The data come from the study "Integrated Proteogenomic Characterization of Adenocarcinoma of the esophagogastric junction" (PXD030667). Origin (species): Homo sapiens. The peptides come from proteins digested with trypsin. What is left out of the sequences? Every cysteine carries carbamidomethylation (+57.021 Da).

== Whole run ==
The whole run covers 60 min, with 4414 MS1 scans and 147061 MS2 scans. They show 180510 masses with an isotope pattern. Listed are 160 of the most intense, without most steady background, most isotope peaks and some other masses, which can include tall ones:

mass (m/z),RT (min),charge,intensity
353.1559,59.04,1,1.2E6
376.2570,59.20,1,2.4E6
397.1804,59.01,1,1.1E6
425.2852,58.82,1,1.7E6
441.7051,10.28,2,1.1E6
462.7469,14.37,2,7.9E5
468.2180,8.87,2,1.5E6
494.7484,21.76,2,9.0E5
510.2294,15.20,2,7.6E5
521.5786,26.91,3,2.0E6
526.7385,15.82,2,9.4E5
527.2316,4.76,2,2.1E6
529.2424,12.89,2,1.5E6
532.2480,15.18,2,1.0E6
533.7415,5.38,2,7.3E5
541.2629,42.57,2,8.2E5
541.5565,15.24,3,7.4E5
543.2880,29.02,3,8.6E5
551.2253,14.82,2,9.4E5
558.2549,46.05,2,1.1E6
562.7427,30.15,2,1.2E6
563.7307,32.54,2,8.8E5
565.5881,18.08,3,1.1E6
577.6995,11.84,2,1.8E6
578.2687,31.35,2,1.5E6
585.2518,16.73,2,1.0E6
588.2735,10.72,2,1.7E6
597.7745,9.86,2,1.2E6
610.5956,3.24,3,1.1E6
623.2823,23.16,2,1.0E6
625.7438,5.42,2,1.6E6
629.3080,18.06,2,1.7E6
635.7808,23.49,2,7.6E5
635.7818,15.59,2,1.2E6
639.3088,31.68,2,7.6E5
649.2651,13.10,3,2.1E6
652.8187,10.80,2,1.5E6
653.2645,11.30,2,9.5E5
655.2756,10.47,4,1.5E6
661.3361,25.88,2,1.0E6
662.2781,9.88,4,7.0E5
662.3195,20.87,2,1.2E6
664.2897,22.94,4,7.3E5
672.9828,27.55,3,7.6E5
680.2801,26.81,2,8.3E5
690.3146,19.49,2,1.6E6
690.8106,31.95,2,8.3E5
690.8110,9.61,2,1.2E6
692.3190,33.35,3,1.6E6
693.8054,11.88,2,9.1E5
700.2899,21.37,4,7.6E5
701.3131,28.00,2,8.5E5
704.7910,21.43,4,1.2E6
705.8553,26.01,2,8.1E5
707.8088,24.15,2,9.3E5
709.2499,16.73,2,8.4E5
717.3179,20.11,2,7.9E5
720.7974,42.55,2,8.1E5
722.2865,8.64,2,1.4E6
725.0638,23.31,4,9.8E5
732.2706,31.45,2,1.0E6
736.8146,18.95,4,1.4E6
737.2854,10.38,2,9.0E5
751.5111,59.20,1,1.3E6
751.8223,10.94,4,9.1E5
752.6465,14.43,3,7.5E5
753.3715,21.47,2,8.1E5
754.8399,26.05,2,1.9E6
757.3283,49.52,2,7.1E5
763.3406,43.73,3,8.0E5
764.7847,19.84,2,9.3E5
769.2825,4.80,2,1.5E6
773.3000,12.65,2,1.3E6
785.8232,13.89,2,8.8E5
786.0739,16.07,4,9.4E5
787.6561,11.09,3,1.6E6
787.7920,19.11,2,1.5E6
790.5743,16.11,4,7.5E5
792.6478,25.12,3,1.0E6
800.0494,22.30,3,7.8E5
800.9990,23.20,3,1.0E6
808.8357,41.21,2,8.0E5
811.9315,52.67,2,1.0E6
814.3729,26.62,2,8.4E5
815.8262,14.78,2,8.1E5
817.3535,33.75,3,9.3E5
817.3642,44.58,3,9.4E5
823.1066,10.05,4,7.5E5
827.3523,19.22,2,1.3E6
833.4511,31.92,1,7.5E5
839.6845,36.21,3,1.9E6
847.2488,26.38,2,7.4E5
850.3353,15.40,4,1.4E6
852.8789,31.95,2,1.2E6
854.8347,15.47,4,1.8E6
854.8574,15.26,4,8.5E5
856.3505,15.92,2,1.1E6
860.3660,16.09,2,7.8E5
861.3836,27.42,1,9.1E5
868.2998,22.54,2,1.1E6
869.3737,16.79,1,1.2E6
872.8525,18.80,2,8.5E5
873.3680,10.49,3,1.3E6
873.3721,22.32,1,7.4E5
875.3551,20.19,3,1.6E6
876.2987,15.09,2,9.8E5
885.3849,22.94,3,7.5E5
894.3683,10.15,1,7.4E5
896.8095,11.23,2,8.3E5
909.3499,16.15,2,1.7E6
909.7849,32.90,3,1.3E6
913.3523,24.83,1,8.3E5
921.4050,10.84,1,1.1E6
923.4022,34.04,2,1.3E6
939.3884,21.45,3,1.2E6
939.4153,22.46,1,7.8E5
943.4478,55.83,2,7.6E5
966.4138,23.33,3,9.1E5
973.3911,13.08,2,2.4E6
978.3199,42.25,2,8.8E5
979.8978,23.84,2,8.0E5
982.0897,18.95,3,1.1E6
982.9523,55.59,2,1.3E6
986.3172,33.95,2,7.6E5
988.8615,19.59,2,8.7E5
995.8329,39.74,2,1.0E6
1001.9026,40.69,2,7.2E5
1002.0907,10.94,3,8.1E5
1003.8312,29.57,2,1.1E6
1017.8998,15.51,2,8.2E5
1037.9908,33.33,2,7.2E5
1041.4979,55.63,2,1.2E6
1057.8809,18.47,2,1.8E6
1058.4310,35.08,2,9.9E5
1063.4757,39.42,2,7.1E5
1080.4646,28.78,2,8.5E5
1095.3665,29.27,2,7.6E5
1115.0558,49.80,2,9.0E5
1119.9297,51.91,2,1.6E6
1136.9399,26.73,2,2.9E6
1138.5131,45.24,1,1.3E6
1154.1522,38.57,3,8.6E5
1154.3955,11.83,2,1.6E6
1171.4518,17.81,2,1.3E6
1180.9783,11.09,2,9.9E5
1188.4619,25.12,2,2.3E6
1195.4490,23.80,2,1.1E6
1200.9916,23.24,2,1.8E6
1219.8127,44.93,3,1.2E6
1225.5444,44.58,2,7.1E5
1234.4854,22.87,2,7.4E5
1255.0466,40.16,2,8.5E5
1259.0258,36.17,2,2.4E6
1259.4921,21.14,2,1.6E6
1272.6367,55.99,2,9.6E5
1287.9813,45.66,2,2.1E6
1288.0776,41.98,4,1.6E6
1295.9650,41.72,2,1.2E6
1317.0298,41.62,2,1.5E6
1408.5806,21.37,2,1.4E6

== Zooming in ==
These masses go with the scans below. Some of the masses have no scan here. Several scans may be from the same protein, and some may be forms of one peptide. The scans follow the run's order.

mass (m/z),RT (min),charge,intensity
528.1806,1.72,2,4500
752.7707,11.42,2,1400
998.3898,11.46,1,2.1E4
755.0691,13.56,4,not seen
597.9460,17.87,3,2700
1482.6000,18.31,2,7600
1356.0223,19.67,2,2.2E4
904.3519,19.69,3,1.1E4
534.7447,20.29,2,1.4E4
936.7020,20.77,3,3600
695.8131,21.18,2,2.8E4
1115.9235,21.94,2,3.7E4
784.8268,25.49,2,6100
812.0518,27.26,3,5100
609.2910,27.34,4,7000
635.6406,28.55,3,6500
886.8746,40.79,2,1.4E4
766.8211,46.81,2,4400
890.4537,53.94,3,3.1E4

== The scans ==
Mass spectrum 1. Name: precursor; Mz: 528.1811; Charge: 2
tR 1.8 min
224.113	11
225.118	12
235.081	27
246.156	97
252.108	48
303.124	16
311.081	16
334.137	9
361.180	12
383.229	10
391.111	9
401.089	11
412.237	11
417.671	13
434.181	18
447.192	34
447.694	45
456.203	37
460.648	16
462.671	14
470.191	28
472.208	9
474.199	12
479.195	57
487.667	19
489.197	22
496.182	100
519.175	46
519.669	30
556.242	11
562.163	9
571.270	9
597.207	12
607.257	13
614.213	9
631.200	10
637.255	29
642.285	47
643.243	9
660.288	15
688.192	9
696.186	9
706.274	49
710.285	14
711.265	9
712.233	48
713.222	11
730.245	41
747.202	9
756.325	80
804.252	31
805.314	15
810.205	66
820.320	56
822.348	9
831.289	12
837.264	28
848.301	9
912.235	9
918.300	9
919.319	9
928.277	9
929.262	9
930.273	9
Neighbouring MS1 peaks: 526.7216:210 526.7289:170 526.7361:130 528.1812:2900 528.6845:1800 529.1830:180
Putative IDs: {"HNS[Phospho]M[Oxidation]EDAR": 0.99}
Protein: Intraflagellar transport protein 140 homolog (IFT140, Q96RY7)
Annotation: 224.113 (a2); 235.081 (b2-NH3); 246.156 (y2); 252.108 (b2); 361.180 (y3); 391.111 (a3); 401.089 (b3-H2O); 472.208 (y4-H2O); 479.195 (parent-H3PO4 2+); 496.182 (parent-CH4SO 2+); 519.175 (parent-H2O 2+); 519.669 (parent-NH3 2+); 597.207 (b5-H3PO4); 637.255 (y5); 706.274 (y6-H3PO4); 712.233 (b6-H3PO4); 804.252 (y6); 810.205 (b6); 820.320 (y7-H3PO4); 918.300 (y7)

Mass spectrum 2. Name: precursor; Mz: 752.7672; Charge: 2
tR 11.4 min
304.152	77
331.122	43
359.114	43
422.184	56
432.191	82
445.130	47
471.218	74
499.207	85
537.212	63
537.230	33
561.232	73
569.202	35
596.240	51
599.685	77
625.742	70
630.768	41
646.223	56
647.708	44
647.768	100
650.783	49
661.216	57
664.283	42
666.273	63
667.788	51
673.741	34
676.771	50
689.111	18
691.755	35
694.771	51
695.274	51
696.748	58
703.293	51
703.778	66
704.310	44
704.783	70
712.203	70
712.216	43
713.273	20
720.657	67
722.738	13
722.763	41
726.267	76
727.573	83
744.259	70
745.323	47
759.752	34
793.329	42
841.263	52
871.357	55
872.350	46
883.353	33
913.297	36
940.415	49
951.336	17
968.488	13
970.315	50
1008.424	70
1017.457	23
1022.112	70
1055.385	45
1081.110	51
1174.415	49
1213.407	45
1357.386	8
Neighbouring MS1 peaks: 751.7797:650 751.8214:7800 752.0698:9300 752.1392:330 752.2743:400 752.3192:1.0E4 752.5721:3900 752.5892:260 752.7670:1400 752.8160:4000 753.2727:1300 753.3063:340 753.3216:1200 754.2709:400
Putative IDs: {"GTGDS[Phospho]VDEQNSCR": 0.99}
Protein: Protein hinderin (KIAA1328, Q86T90)
Annotation: 331.122 (b4); 422.184 (y3); 499.207 (b6-H3PO4); 596.240 (y10-H3PO4 2+); 664.283 (y5); 673.741 (y11 2+); 703.778 (parent-H3PO4 2+); 712.216 (b7); 744.259 (parent-NH3 2+); 793.329 (y6); 841.263 (b8); 871.357 (b9-H3PO4); 1174.415 (y9)

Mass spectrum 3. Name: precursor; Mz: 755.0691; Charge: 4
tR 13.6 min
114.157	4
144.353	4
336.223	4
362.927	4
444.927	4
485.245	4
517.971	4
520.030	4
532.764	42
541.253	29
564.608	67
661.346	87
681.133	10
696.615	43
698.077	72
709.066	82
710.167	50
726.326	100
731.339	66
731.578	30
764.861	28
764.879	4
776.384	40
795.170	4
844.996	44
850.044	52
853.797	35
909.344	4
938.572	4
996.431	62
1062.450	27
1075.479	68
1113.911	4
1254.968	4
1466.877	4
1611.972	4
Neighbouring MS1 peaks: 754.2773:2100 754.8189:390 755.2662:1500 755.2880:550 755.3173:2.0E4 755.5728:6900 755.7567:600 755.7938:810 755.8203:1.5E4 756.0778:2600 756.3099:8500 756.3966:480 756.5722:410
Putative IDs: unassigned

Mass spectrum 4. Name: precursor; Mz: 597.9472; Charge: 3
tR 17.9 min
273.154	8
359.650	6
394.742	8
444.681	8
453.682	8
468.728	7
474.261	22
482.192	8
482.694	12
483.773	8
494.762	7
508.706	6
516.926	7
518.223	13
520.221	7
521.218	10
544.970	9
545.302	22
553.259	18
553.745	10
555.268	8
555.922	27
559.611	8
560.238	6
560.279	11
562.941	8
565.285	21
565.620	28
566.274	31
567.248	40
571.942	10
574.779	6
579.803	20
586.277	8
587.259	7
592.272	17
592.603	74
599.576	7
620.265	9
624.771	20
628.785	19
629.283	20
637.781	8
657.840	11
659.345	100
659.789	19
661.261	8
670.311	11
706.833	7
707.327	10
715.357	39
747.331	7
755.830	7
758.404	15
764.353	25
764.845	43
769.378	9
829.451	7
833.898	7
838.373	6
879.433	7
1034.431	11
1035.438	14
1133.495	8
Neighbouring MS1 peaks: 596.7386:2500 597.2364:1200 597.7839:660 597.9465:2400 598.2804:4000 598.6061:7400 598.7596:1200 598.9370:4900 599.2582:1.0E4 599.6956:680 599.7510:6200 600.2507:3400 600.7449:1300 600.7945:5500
Putative IDs: no confident match

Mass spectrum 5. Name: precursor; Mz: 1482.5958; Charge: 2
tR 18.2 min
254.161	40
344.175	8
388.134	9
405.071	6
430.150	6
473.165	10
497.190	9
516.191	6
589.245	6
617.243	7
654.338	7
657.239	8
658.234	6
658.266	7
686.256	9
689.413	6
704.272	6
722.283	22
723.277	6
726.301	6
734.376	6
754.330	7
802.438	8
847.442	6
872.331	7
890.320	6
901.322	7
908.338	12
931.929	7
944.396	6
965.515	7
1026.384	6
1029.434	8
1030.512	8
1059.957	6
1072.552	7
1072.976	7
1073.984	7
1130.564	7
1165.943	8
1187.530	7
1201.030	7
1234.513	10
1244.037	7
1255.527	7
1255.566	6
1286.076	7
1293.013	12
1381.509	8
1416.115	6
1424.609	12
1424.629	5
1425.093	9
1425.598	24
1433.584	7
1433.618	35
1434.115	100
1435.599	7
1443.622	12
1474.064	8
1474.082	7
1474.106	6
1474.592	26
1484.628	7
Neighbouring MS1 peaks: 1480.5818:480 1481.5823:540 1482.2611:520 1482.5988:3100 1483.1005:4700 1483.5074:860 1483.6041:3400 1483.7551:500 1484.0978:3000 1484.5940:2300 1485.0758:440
Putative IDs: {"RPGTQGHLGPEKEEEES[Phospho]DGEPEDSSTS": 0.60}
Protein: DIS3-like exonuclease 2 (DIS3L2, Q8IYB7), if the peptide is right
Annotation: 254.161 (b2); 388.134 (internal EEE); 516.191 (internal PEDSS); 617.243 (internal PEDSST); 704.272 (y7-H2O); 722.283 (y7); 734.376 (b7); 847.442 (b8); 890.320 (y9-H2O); 908.338 (y9); 1072.976 (b20-H3PO4 2+); 1130.564 (b11); 1433.618 (parent-H3PO4 2+); 1434.115 (parent-H3PO4 2+ isotope); 1474.082 (parent-NH3 2+)

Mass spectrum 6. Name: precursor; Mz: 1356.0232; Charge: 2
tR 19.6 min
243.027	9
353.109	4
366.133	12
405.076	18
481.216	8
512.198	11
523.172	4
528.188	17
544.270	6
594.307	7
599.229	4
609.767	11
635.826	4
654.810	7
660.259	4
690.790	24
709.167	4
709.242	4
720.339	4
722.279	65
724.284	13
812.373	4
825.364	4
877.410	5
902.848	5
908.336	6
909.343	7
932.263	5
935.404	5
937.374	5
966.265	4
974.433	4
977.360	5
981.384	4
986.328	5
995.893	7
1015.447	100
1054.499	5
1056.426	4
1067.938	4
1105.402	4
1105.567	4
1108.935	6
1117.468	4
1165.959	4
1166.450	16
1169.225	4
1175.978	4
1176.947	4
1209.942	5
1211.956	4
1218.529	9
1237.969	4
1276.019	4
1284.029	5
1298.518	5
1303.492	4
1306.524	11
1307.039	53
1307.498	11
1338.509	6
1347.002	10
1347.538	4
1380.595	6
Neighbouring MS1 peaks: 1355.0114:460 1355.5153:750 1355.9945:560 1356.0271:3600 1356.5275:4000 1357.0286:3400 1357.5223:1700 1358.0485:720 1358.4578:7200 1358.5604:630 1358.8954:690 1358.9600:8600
Putative IDs: {"GTQGHLGPEKEEEES[Phospho]DGEPEDSSTS": 0.65}
Protein: DIS3-like exonuclease 2 (DIS3L2, Q8IYB7), if the peptide is right
Annotation: 481.216 (b5); 594.307 (b6); 722.279 (y7); 877.410 (b9); 908.336 (y9); 1165.959 (b21 2+); 1303.492 (b24 2+); 1307.039 (parent-H3PO4 2+); 1347.002 (parent-H2O 2+); 1347.538 (parent-NH3 2+)

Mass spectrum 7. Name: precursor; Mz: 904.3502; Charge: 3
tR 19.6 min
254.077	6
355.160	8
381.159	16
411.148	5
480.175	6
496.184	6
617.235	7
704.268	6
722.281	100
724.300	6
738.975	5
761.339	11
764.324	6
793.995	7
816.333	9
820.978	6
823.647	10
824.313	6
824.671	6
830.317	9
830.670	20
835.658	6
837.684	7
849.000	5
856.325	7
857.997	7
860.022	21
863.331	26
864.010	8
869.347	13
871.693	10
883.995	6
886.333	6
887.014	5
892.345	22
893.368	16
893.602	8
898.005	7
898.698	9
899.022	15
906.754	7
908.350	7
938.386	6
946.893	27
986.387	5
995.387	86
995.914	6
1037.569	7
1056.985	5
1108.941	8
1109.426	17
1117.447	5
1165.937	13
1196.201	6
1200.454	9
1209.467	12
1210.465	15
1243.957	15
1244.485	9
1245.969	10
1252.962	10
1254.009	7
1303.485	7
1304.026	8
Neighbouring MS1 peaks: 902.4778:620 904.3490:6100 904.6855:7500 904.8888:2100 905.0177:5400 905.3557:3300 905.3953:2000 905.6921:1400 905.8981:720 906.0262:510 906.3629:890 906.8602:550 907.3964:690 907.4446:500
Putative IDs: {"GTQGHLGPEKEEEES[Phospho]DGEPEDSSTS": 0.85}
Protein: DIS3-like exonuclease 2 (DIS3L2, Q8IYB7)
Annotation: 381.159 (y4); 496.184 (y5); 617.235 (internal PEDSST); 704.268 (y7-H2O); 722.281 (y7); 761.339 (b14 2+); 871.693 (parent-H3PO4 3+); 893.368 (b16-H2O 2+); 908.350 (y9); 986.387 (b18-H2O 2+); 995.387 (b18 2+); 1165.937 (b21 2+); 1200.454 (b22-H2O 2+); 1209.467 (b22 2+); 1243.957 (b23-H2O 2+); 1244.485 (b23-NH3 2+); 1252.962 (b23 2+); 1303.485 (b24 2+)

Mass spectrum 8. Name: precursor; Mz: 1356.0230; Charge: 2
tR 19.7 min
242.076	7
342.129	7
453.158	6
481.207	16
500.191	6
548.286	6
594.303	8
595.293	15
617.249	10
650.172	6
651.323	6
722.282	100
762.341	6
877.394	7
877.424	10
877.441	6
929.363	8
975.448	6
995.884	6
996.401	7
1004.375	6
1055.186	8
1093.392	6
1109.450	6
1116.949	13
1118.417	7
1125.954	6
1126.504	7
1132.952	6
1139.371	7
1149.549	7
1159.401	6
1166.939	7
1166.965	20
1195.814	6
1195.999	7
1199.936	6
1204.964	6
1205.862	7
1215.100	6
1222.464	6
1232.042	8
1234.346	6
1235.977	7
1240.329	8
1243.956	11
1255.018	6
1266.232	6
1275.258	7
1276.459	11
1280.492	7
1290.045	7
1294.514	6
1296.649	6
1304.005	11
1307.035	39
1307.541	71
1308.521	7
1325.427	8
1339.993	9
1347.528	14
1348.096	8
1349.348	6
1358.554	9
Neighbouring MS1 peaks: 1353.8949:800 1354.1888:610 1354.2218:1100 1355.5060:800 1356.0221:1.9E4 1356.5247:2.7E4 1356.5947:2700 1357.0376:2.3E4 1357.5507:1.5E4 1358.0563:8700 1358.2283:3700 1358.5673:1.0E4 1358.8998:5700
Putative IDs: {"GTQGHLGPEKEEEES[Phospho]DGEPEDSSTS": 0.85}
Protein: DIS3-like exonuclease 2 (DIS3L2, Q8IYB7)
Annotation: 342.129 (internal PED); 481.207 (b5); 594.303 (b6); 651.323 (b7); 722.282 (y7); 877.424 (b9); 1116.949 (b21-H3PO4 2+); 1243.956 (b23-H2O 2+); 1294.514 (b24-H2O 2+); 1307.035 (parent-H3PO4 2+); 1307.541 (parent-H3PO4 2+ isotope); 1347.528 (parent-NH3 2+)

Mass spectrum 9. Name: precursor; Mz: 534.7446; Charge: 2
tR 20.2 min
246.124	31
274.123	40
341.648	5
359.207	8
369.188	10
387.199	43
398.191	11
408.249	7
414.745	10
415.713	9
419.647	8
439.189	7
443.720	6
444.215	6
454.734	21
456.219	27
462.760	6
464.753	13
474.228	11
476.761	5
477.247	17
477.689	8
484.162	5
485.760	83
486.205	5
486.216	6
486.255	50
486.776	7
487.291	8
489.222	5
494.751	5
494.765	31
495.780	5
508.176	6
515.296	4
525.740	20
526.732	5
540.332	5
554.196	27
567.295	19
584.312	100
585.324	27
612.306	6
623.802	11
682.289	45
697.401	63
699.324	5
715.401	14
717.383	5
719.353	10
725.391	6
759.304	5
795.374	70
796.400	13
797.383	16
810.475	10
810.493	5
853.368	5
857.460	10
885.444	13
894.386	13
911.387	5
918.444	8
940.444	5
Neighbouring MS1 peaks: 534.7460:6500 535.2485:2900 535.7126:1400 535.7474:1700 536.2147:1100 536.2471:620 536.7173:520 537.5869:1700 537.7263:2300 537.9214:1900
Putative IDs: {"CLIKS[Phospho]PDR": 0.99}
Protein: Nuclear pore complex protein Nup98-Nup96 (NUP98, P52948)
Annotation: 246.124 (a2); 274.123 (b2); 341.648 (b5 2+); 359.207 (a3); 369.188 (y3-H2O); 387.199 (b3); 398.191 (y6 2+); 454.734 (y7 2+); 456.219 (y4-H3PO4); 485.760 (parent-H3PO4 2+); 508.176 (internal KS[Phospho]PD); 515.296 (b4); 525.740 (parent-H2O 2+); 554.196 (y4); 584.312 (b5-H3PO4); 682.289 (b5); 697.401 (y6-H3PO4); 795.374 (y6); 796.400 (b7-H3PO4); 810.475 (y7-H3PO4); 894.386 (b7)

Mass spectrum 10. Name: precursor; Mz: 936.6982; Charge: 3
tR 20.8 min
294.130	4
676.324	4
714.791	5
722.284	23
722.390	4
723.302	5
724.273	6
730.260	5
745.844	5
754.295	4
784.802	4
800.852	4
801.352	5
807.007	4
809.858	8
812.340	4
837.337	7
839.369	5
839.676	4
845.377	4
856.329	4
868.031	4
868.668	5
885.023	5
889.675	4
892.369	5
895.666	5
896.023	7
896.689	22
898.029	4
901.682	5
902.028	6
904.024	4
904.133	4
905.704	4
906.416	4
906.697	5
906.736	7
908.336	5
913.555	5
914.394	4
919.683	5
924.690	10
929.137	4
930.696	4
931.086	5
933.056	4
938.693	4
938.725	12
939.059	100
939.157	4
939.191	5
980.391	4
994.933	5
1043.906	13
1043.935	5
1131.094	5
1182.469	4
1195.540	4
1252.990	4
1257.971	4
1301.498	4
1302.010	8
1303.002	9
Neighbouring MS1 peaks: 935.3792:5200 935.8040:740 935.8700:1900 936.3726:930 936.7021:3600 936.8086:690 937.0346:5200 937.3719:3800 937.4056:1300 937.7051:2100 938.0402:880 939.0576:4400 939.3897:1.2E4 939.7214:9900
Compared with scan 7, this peptide measures about 97.04 Da heavier. Shared peaks include scan 7's y7 and y9. Shifted by that mass, divided by the ion's charge: that scan's b14 2+ to 809.858 (b15 2+ here), b18 2+ to 1043.906 (b19 2+ here), b22 2+ to 1257.971 (b23 2+ here), b23 2+ to 1301.498 (b24 2+ here).
Putative IDs: {"PGTQGHLGPEKEEEES[Phospho]DGEPEDSSTS": 0.50, "PGT[Phospho]QGHLGPEKEEEESDGEPEDSSTS": 0.05}
Positional isomers that this scan does not fully resolve.
Protein: DIS3-like exonuclease 2 (DIS3L2, Q8IYB7), if the peptide is right
Annotation for the first candidate: 294.130 (y3); 722.284 (y7); 800.852 (b15-H2O 2+); 801.352 (b15-NH3 2+); 809.858 (b15 2+); 904.024 (parent-H3PO4 3+); 908.336 (y9); 930.696 (parent-H2O 3+); 994.933 (b19-H3PO4 2+); 1043.906 (b19 2+); 1257.971 (b23 2+); 1301.498 (b24 2+); 1302.010 (b24 2+ isotope)

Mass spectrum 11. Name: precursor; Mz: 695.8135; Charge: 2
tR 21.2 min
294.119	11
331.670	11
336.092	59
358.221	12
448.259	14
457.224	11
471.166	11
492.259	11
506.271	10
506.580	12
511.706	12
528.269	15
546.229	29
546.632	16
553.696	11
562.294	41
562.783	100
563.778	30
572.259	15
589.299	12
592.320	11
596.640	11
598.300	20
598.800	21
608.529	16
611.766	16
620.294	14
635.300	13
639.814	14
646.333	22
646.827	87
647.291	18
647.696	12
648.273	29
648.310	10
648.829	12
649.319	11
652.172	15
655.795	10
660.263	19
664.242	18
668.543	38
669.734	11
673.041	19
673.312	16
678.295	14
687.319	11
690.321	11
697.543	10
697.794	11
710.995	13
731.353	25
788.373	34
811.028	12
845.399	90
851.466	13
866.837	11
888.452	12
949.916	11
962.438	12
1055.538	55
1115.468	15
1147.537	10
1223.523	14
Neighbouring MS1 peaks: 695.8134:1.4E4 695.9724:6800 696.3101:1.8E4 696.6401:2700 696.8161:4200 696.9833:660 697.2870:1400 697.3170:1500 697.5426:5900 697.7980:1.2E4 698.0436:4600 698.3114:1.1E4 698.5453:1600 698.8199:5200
Putative IDs: no reliable match

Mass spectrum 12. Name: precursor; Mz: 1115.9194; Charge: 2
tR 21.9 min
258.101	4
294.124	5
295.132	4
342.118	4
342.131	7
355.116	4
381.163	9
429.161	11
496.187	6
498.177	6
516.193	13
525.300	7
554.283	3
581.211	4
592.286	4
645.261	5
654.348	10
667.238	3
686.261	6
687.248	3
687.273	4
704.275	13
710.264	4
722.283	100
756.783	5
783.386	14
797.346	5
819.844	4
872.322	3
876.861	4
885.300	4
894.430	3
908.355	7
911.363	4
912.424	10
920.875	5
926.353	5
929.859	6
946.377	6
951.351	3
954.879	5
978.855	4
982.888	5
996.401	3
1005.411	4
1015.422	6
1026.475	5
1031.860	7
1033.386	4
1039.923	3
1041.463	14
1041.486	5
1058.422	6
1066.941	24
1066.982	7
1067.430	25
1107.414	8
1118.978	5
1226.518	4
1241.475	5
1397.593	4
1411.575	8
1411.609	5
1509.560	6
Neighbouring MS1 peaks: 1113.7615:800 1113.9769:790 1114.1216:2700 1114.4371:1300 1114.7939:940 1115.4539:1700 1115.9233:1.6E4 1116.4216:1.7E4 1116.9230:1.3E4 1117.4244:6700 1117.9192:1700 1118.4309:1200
Relative to scan 7, this peptide measures about 480.20 Da lighter. Recurring here: that scan's y4, y5, y7 and y9.
Putative IDs: {"LGPEKEEEES[Phospho]DGEPEDSSTS": 0.90}
Protein: DIS3-like exonuclease 2 (DIS3L2, Q8IYB7)
Annotation: 342.131 (internal PED); 381.163 (y4); 429.161 (internal PEDS); 496.187 (y5); 516.193 (internal PEDSS); 525.300 (b5); 654.348 (b6); 704.275 (y7-H2O); 722.283 (y7); 783.386 (b7); 876.861 (b16-H3PO4 2+); 894.430 (b8-H2O); 908.355 (y9); 912.424 (b8); 1041.463 (b9); 1066.941 (parent-H3PO4 2+); 1107.414 (parent-NH3 2+); 1411.575 (b13-H3PO4); 1509.560 (b13)

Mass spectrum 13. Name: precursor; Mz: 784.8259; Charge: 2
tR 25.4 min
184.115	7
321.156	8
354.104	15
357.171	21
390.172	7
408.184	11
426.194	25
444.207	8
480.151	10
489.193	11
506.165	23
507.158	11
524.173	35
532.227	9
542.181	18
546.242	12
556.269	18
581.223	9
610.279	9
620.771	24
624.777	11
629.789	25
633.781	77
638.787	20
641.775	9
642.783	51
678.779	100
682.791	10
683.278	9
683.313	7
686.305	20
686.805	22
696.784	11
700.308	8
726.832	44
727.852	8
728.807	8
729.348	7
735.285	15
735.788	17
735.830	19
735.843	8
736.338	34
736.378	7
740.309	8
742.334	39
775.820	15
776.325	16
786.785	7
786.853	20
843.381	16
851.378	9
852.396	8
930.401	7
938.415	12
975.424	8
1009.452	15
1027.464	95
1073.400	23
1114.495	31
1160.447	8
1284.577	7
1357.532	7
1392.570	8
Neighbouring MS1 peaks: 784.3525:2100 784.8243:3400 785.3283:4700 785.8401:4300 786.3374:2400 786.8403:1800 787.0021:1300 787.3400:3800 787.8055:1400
Putative IDs: {"VSS[Phospho]TSPSTGEHELSA": 0.80, "VSST[Phospho]SPSTGEHELSA": 0.10, "VS[Phospho]STSPSTGEHELSA": 0.05}
Positional isomers that this scan does not fully resolve.
Protein: C-C chemokine receptor type 1 (CCR1, P32246)
Annotation for the first candidate: 354.104 (b3); 357.171 (b4-H3PO4); 444.207 (b5-H3PO4); 524.173 (b5-H2O); 542.181 (b5); 556.269 (y5); 642.783 (y13-H3PO4 2+); 686.305 (y14-H3PO4 2+); 686.805 (y14-H3PO4 2+ isotope); 696.784 (b13 2+); 735.285 (y14 2+); 735.788 (y14 2+ isotope); 735.843 (parent-H3PO4 2+); 742.334 (y7); 775.820 (parent-H2O 2+); 776.325 (parent-H2O 2+ isotope); 843.381 (y8); 1009.452 (y10-H2O); 1027.464 (y10); 1114.495 (y11); 1284.577 (y13-H3PO4); 1392.570 (b13)

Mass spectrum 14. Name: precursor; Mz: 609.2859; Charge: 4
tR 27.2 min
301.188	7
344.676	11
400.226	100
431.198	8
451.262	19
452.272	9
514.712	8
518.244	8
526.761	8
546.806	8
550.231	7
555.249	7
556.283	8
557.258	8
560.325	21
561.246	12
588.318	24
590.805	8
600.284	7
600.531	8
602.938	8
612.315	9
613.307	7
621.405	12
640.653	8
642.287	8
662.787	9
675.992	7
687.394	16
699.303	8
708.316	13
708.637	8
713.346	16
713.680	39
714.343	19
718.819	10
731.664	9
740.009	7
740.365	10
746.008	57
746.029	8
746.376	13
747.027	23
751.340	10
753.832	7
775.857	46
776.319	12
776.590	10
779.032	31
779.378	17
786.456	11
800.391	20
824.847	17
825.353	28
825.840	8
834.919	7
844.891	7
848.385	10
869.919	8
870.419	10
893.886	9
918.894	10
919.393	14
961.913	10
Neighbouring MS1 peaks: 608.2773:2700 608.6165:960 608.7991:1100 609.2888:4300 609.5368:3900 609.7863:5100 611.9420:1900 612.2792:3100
Putative IDs: {"VVLSLHHPPDRTS[Phospho]DSTPDPQR": 0.65, "VVLSLHHPPDRT[Phospho]SDSTPDPQR": 0.30, "VVLSLHHPPDRTSDS[Phospho]TPDPQR": 0.05}
Positional isomers that this scan does not fully resolve.
Protein: Nuclear pore complex protein Nup98-Nup96 (NUP98, P52948)
Annotation for the first candidate: 400.226 (y3); 451.262 (internal LSLH); 550.231 (y14 3+); 612.315 (y5); 708.316 (y18 3+); 713.346 (y6); 746.008 (y19 3+); 775.857 (y14-H3PO4 2+); 776.319 (y13 2+); 779.032 (y20 3+); 786.456 (b7); 800.391 (y7); 824.847 (y14 2+); 825.353 (y14 2+ isotope); 961.913 (y16 2+)

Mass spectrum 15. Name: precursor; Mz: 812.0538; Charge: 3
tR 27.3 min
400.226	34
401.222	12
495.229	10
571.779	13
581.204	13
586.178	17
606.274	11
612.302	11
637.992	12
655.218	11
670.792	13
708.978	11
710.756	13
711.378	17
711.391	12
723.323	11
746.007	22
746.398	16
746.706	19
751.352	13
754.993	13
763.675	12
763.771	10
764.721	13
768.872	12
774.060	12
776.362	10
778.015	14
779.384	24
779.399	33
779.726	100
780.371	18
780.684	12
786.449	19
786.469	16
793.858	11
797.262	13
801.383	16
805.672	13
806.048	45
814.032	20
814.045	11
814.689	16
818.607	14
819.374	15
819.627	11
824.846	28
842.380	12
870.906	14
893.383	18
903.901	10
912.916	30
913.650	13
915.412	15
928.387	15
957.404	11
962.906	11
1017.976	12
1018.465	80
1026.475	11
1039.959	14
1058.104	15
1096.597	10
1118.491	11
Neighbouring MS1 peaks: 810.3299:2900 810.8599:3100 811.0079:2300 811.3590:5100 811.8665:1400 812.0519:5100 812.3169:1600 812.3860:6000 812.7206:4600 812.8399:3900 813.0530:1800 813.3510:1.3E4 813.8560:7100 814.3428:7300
Putative IDs: {"VVLSLHHPPDRTS[Phospho]DSTPDPQR": 0.70, "VVLSLHHPPDRT[Phospho]SDSTPDPQR": 0.15}
Positional isomers that this scan does not fully resolve.
Protein: Nuclear pore complex protein Nup98-Nup96 (NUP98, P52948)
Annotation for the first candidate: 400.226 (y3); 612.302 (y5); 711.391 (b13-H3PO4 2+); 746.007 (y19 3+); 779.399 (parent-H3PO4 3+); 786.469 (b7); 806.048 (parent-H2O 3+); 824.846 (y14 2+); 893.383 (y15 2+); 912.916 (y16-H3PO4 2+); 915.412 (y8); 1017.976 (b18 2+); 1018.465 (y17 2+); 1118.491 (y19 2+)

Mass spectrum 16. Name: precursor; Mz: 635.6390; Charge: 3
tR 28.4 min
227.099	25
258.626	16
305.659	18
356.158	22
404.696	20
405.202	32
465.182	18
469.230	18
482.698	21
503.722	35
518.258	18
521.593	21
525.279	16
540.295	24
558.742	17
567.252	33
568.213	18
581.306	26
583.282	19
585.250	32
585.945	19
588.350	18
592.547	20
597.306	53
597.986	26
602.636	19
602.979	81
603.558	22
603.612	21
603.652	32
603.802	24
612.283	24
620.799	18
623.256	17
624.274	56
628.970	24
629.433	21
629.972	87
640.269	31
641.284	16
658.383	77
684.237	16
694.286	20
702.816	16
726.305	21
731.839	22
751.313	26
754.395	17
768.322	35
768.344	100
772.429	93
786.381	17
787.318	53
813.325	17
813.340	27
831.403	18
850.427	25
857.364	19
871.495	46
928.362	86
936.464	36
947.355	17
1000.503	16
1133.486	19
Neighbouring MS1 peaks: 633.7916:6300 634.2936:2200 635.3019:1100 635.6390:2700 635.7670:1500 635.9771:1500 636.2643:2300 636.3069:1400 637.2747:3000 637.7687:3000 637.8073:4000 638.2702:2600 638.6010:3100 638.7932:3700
Putative IDs: {"ILTSVGSNVS[Phospho]FHCIYK": 0.50, "ILTSVGSNVSFHCIY[Phospho]K": 0.20}
Positional isomers that this scan does not fully resolve.
Protein: Leptin receptor (LEPR, P48357), if the peptide is right
Annotation for the first candidate: 518.258 (y8-H3PO4 2+); 558.742 (y8-NH3 2+); 567.252 (y8 2+); 602.979 (parent-H3PO4 3+); 624.274 (y9 2+); 629.972 (parent-NH3 3+); 658.383 (b7); 772.429 (b8); 871.495 (b9); 1133.486 (y8)

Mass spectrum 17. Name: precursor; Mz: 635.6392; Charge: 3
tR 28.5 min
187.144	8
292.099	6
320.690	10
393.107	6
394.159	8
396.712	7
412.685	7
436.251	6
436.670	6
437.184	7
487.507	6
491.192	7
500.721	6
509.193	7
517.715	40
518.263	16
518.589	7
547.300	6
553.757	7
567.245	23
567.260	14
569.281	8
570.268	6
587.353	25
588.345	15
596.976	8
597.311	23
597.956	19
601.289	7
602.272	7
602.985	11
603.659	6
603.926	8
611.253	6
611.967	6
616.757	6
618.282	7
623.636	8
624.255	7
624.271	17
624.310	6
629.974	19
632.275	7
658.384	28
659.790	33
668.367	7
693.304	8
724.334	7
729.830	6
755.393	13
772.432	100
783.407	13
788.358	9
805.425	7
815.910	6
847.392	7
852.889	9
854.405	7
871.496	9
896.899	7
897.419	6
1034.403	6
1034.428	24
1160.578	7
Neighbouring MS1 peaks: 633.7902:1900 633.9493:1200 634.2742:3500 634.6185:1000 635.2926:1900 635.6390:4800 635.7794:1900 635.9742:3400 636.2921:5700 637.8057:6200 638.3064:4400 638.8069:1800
Putative IDs: {"ILTSVGSNVSFHCIY[Phospho]K": 0.35, "ILTSVGSNVS[Phospho]FHCIYK": 0.25}
Positional isomers that this scan does not fully resolve.
Protein: Leptin receptor (LEPR, P48357), if the peptide is right
Annotation for the first candidate: 517.715 (y7 2+); 567.245 (y8 2+); 602.985 (parent-H3PO4 3+); 624.271 (y9 2+); 629.974 (parent-NH3 3+); 658.384 (b7); 755.393 (b8-NH3); 772.432 (b8); 871.496 (b9); 1034.428 (y7)

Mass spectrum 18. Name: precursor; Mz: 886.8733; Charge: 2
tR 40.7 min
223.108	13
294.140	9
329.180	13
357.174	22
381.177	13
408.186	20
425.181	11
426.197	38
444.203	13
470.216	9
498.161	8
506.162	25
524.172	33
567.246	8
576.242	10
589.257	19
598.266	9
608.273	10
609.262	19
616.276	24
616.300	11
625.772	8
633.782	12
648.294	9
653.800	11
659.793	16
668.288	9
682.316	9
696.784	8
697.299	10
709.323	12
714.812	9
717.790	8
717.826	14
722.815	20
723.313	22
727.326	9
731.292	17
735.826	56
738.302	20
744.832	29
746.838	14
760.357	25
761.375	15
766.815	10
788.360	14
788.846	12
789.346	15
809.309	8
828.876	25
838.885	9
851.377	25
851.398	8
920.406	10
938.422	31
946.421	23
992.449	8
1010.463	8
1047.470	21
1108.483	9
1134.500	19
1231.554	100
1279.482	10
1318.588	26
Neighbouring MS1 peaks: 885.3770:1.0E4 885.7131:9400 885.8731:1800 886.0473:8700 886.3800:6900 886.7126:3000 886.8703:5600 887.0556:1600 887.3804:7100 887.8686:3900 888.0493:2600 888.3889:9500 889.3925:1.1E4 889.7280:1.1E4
Putative IDs: {"VSS[Phospho]TSPSTGEHELSAGF": 0.60, "VS[Phospho]STSPSTGEHELSAGF": 0.30}
Positional isomers that this scan does not fully resolve.
Protein: C-C chemokine receptor type 1 (CCR1, P32246)
Annotation for the first candidate: 223.108 (y2); 294.140 (y3); 329.180 (internal LSAG); 357.174 (b4-H3PO4); 381.177 (y4); 444.203 (b5-H3PO4); 524.172 (b5-H2O); 609.262 (internal PSTGEH); 616.276 (y12 2+); 659.793 (y13 2+); 696.784 (b13 2+); 731.292 (b14-H2O 2+); 744.832 (y15-H3PO4 2+); 760.357 (y7); 766.815 (b15-H2O 2+); 788.360 (y16-H3PO4 2+); 809.309 (b8-H2O); 946.421 (y9); 1047.470 (y10); 1134.500 (y11); 1231.554 (y12); 1279.482 (b12); 1318.588 (y13)

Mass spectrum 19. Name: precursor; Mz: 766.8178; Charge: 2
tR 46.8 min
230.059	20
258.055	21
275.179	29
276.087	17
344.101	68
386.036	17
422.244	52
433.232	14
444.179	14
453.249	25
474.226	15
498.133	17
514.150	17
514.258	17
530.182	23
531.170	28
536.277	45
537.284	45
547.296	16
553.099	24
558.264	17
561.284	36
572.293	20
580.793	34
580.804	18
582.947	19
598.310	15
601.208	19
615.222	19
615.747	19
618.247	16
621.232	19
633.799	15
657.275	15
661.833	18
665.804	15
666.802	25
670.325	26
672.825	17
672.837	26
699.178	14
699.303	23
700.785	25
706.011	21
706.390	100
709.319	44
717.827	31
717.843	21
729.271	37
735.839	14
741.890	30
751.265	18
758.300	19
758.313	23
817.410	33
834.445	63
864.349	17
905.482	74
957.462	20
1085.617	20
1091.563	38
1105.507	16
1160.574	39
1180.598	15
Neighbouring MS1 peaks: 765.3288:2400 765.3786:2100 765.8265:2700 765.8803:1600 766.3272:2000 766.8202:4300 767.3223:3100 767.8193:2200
Putative IDs: {"NCS[Phospho]WAQGLNFQK": 0.99}
Protein: Leptin receptor (LEPR, P48357)
Annotation: 258.055 (b2-NH3); 344.101 (b3-H3PO4); 422.244 (y3); 453.249 (y8 2+); 530.182 (b4-H3PO4); 536.277 (y4); 580.793 (y10-H3PO4 2+); 601.208 (b5-H3PO4); 700.785 (y11-H2O 2+); 706.390 (y6); 717.827 (parent-H3PO4 2+); 729.271 (b6-H3PO4); 758.313 (parent-NH3 2+); 817.410 (y7-NH3); 834.445 (y7); 905.482 (y8); 1091.563 (y9); 1160.574 (y10-H3PO4)

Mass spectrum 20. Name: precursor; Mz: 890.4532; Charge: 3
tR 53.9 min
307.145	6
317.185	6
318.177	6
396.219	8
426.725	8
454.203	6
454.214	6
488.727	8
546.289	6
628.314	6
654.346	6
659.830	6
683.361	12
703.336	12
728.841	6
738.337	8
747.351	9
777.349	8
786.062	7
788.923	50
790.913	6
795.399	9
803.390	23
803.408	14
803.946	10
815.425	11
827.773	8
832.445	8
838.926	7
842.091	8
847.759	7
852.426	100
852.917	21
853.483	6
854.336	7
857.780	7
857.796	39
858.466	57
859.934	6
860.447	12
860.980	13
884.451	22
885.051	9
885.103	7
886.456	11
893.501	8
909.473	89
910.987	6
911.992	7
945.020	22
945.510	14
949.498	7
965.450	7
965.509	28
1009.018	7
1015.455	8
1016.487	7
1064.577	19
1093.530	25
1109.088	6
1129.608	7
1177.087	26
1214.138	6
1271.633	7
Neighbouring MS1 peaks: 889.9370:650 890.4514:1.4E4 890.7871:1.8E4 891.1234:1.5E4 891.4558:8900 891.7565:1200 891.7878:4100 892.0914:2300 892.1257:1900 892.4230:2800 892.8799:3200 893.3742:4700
Putative IDs: {"STKPSLS[Phospho]PSKPQSSLVIPTSLFCK": 0.60, "STKPS[Phospho]LSPSKPQSSLVIPTSLFCK": 0.25}
Positional isomers that this scan does not fully resolve.
Protein: Guanylate cyclase soluble subunit alpha-1 (GUCY1A1, Q02108)
Annotation for the first candidate: 307.145 (y2); 317.185 (b3); 396.219 (b4-H2O); 426.725 (y7 2+); 454.214 (y3); 546.289 (internal PTSLF); 654.346 (b13-H3PO4 2+); 659.830 (b12 2+); 683.361 (b7-H3PO4); 703.336 (b13 2+); 738.337 (y6-NH3); 788.923 (y14 2+); 803.390 (b15 2+); 803.946 (b16-H3PO4 2+); 852.426 (y7); 852.917 (b16 2+); 857.796 (parent-H3PO4 3+); 884.451 (parent-H2O 3+); 909.473 (b17 2+); 945.020 (y17 2+); 949.498 (b18-NH3 2+); 965.450 (b9); 965.509 (y8); 1064.577 (y9); 1093.530 (b10); 1177.087 (y21 2+)

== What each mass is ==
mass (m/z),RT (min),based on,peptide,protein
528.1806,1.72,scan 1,HNS[Phospho]M[Oxidation]EDAR,IFT140
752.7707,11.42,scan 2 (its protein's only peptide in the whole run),GTGDS[Phospho]VDEQNSCR,KIAA1328 (rests on one peptide)
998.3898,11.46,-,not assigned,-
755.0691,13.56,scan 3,not assigned,-
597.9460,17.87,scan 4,not assigned,-
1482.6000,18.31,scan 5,RPGTQGHLGPEKEEEES[Phospho]DGEPEDSSTS (uncertain),"DIS3L2, if the peptide is right"
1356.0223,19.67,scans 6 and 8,GTQGHLGPEKEEEES[Phospho]DGEPEDSSTS,DIS3L2
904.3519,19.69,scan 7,GTQGHLGPEKEEEES[Phospho]DGEPEDSSTS,DIS3L2
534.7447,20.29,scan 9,CLIKS[Phospho]PDR,NUP98
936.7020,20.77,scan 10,PGTQGHLGPEKEEEES[Phospho]DGEPEDSSTS (uncertain),"DIS3L2, if the peptide is right"
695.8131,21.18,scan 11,not assigned,-
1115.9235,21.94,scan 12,LGPEKEEEES[Phospho]DGEPEDSSTS,DIS3L2
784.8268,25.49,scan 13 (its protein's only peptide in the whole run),VSS[Phospho]TSPSTGEHELSA (site uncertain),CCR1 (rests on one peptide)
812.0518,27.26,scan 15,VVLSLHHPPDRTS[Phospho]DSTPDPQR (site uncertain),NUP98
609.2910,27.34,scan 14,VVLSLHHPPDRTS[Phospho]DSTPDPQR (site uncertain),NUP98
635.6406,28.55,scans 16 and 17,ILTSVGSNVS[Phospho]FHCIYK (only a guess),"LEPR, if the peptide is right"
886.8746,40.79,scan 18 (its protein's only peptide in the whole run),VSS[Phospho]TSPSTGEHELSAGF (site uncertain),CCR1 (rests on one peptide)
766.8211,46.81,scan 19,NCS[Phospho]WAQGLNFQK,LEPR
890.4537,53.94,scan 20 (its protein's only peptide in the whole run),STKPSLS[Phospho]PSKPQSSLVIPTSLFCK (site uncertain),GUCY1A1 (rests on one peptide)

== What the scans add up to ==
- Scans 7, 8 and 12: 2 peptides of DIS3-like exonuclease 2 (DIS3L2, Q8IYB7). These scans cover residues 861-885 of its 885 residues. Scans 5, 6 and 10 may belong here too.
- Scans 9, 14 and 15: 2 peptides of Nuclear pore complex protein Nup98-Nup96 (NUP98, P52948). These scans cover residues 835-842 and 1757-1777 of its 1817 residues.
- Scans 13 and 18: 2 peptides of C-C chemokine receptor type 1 (CCR1, P32246). These scans cover residues 339-355 of its 355 residues.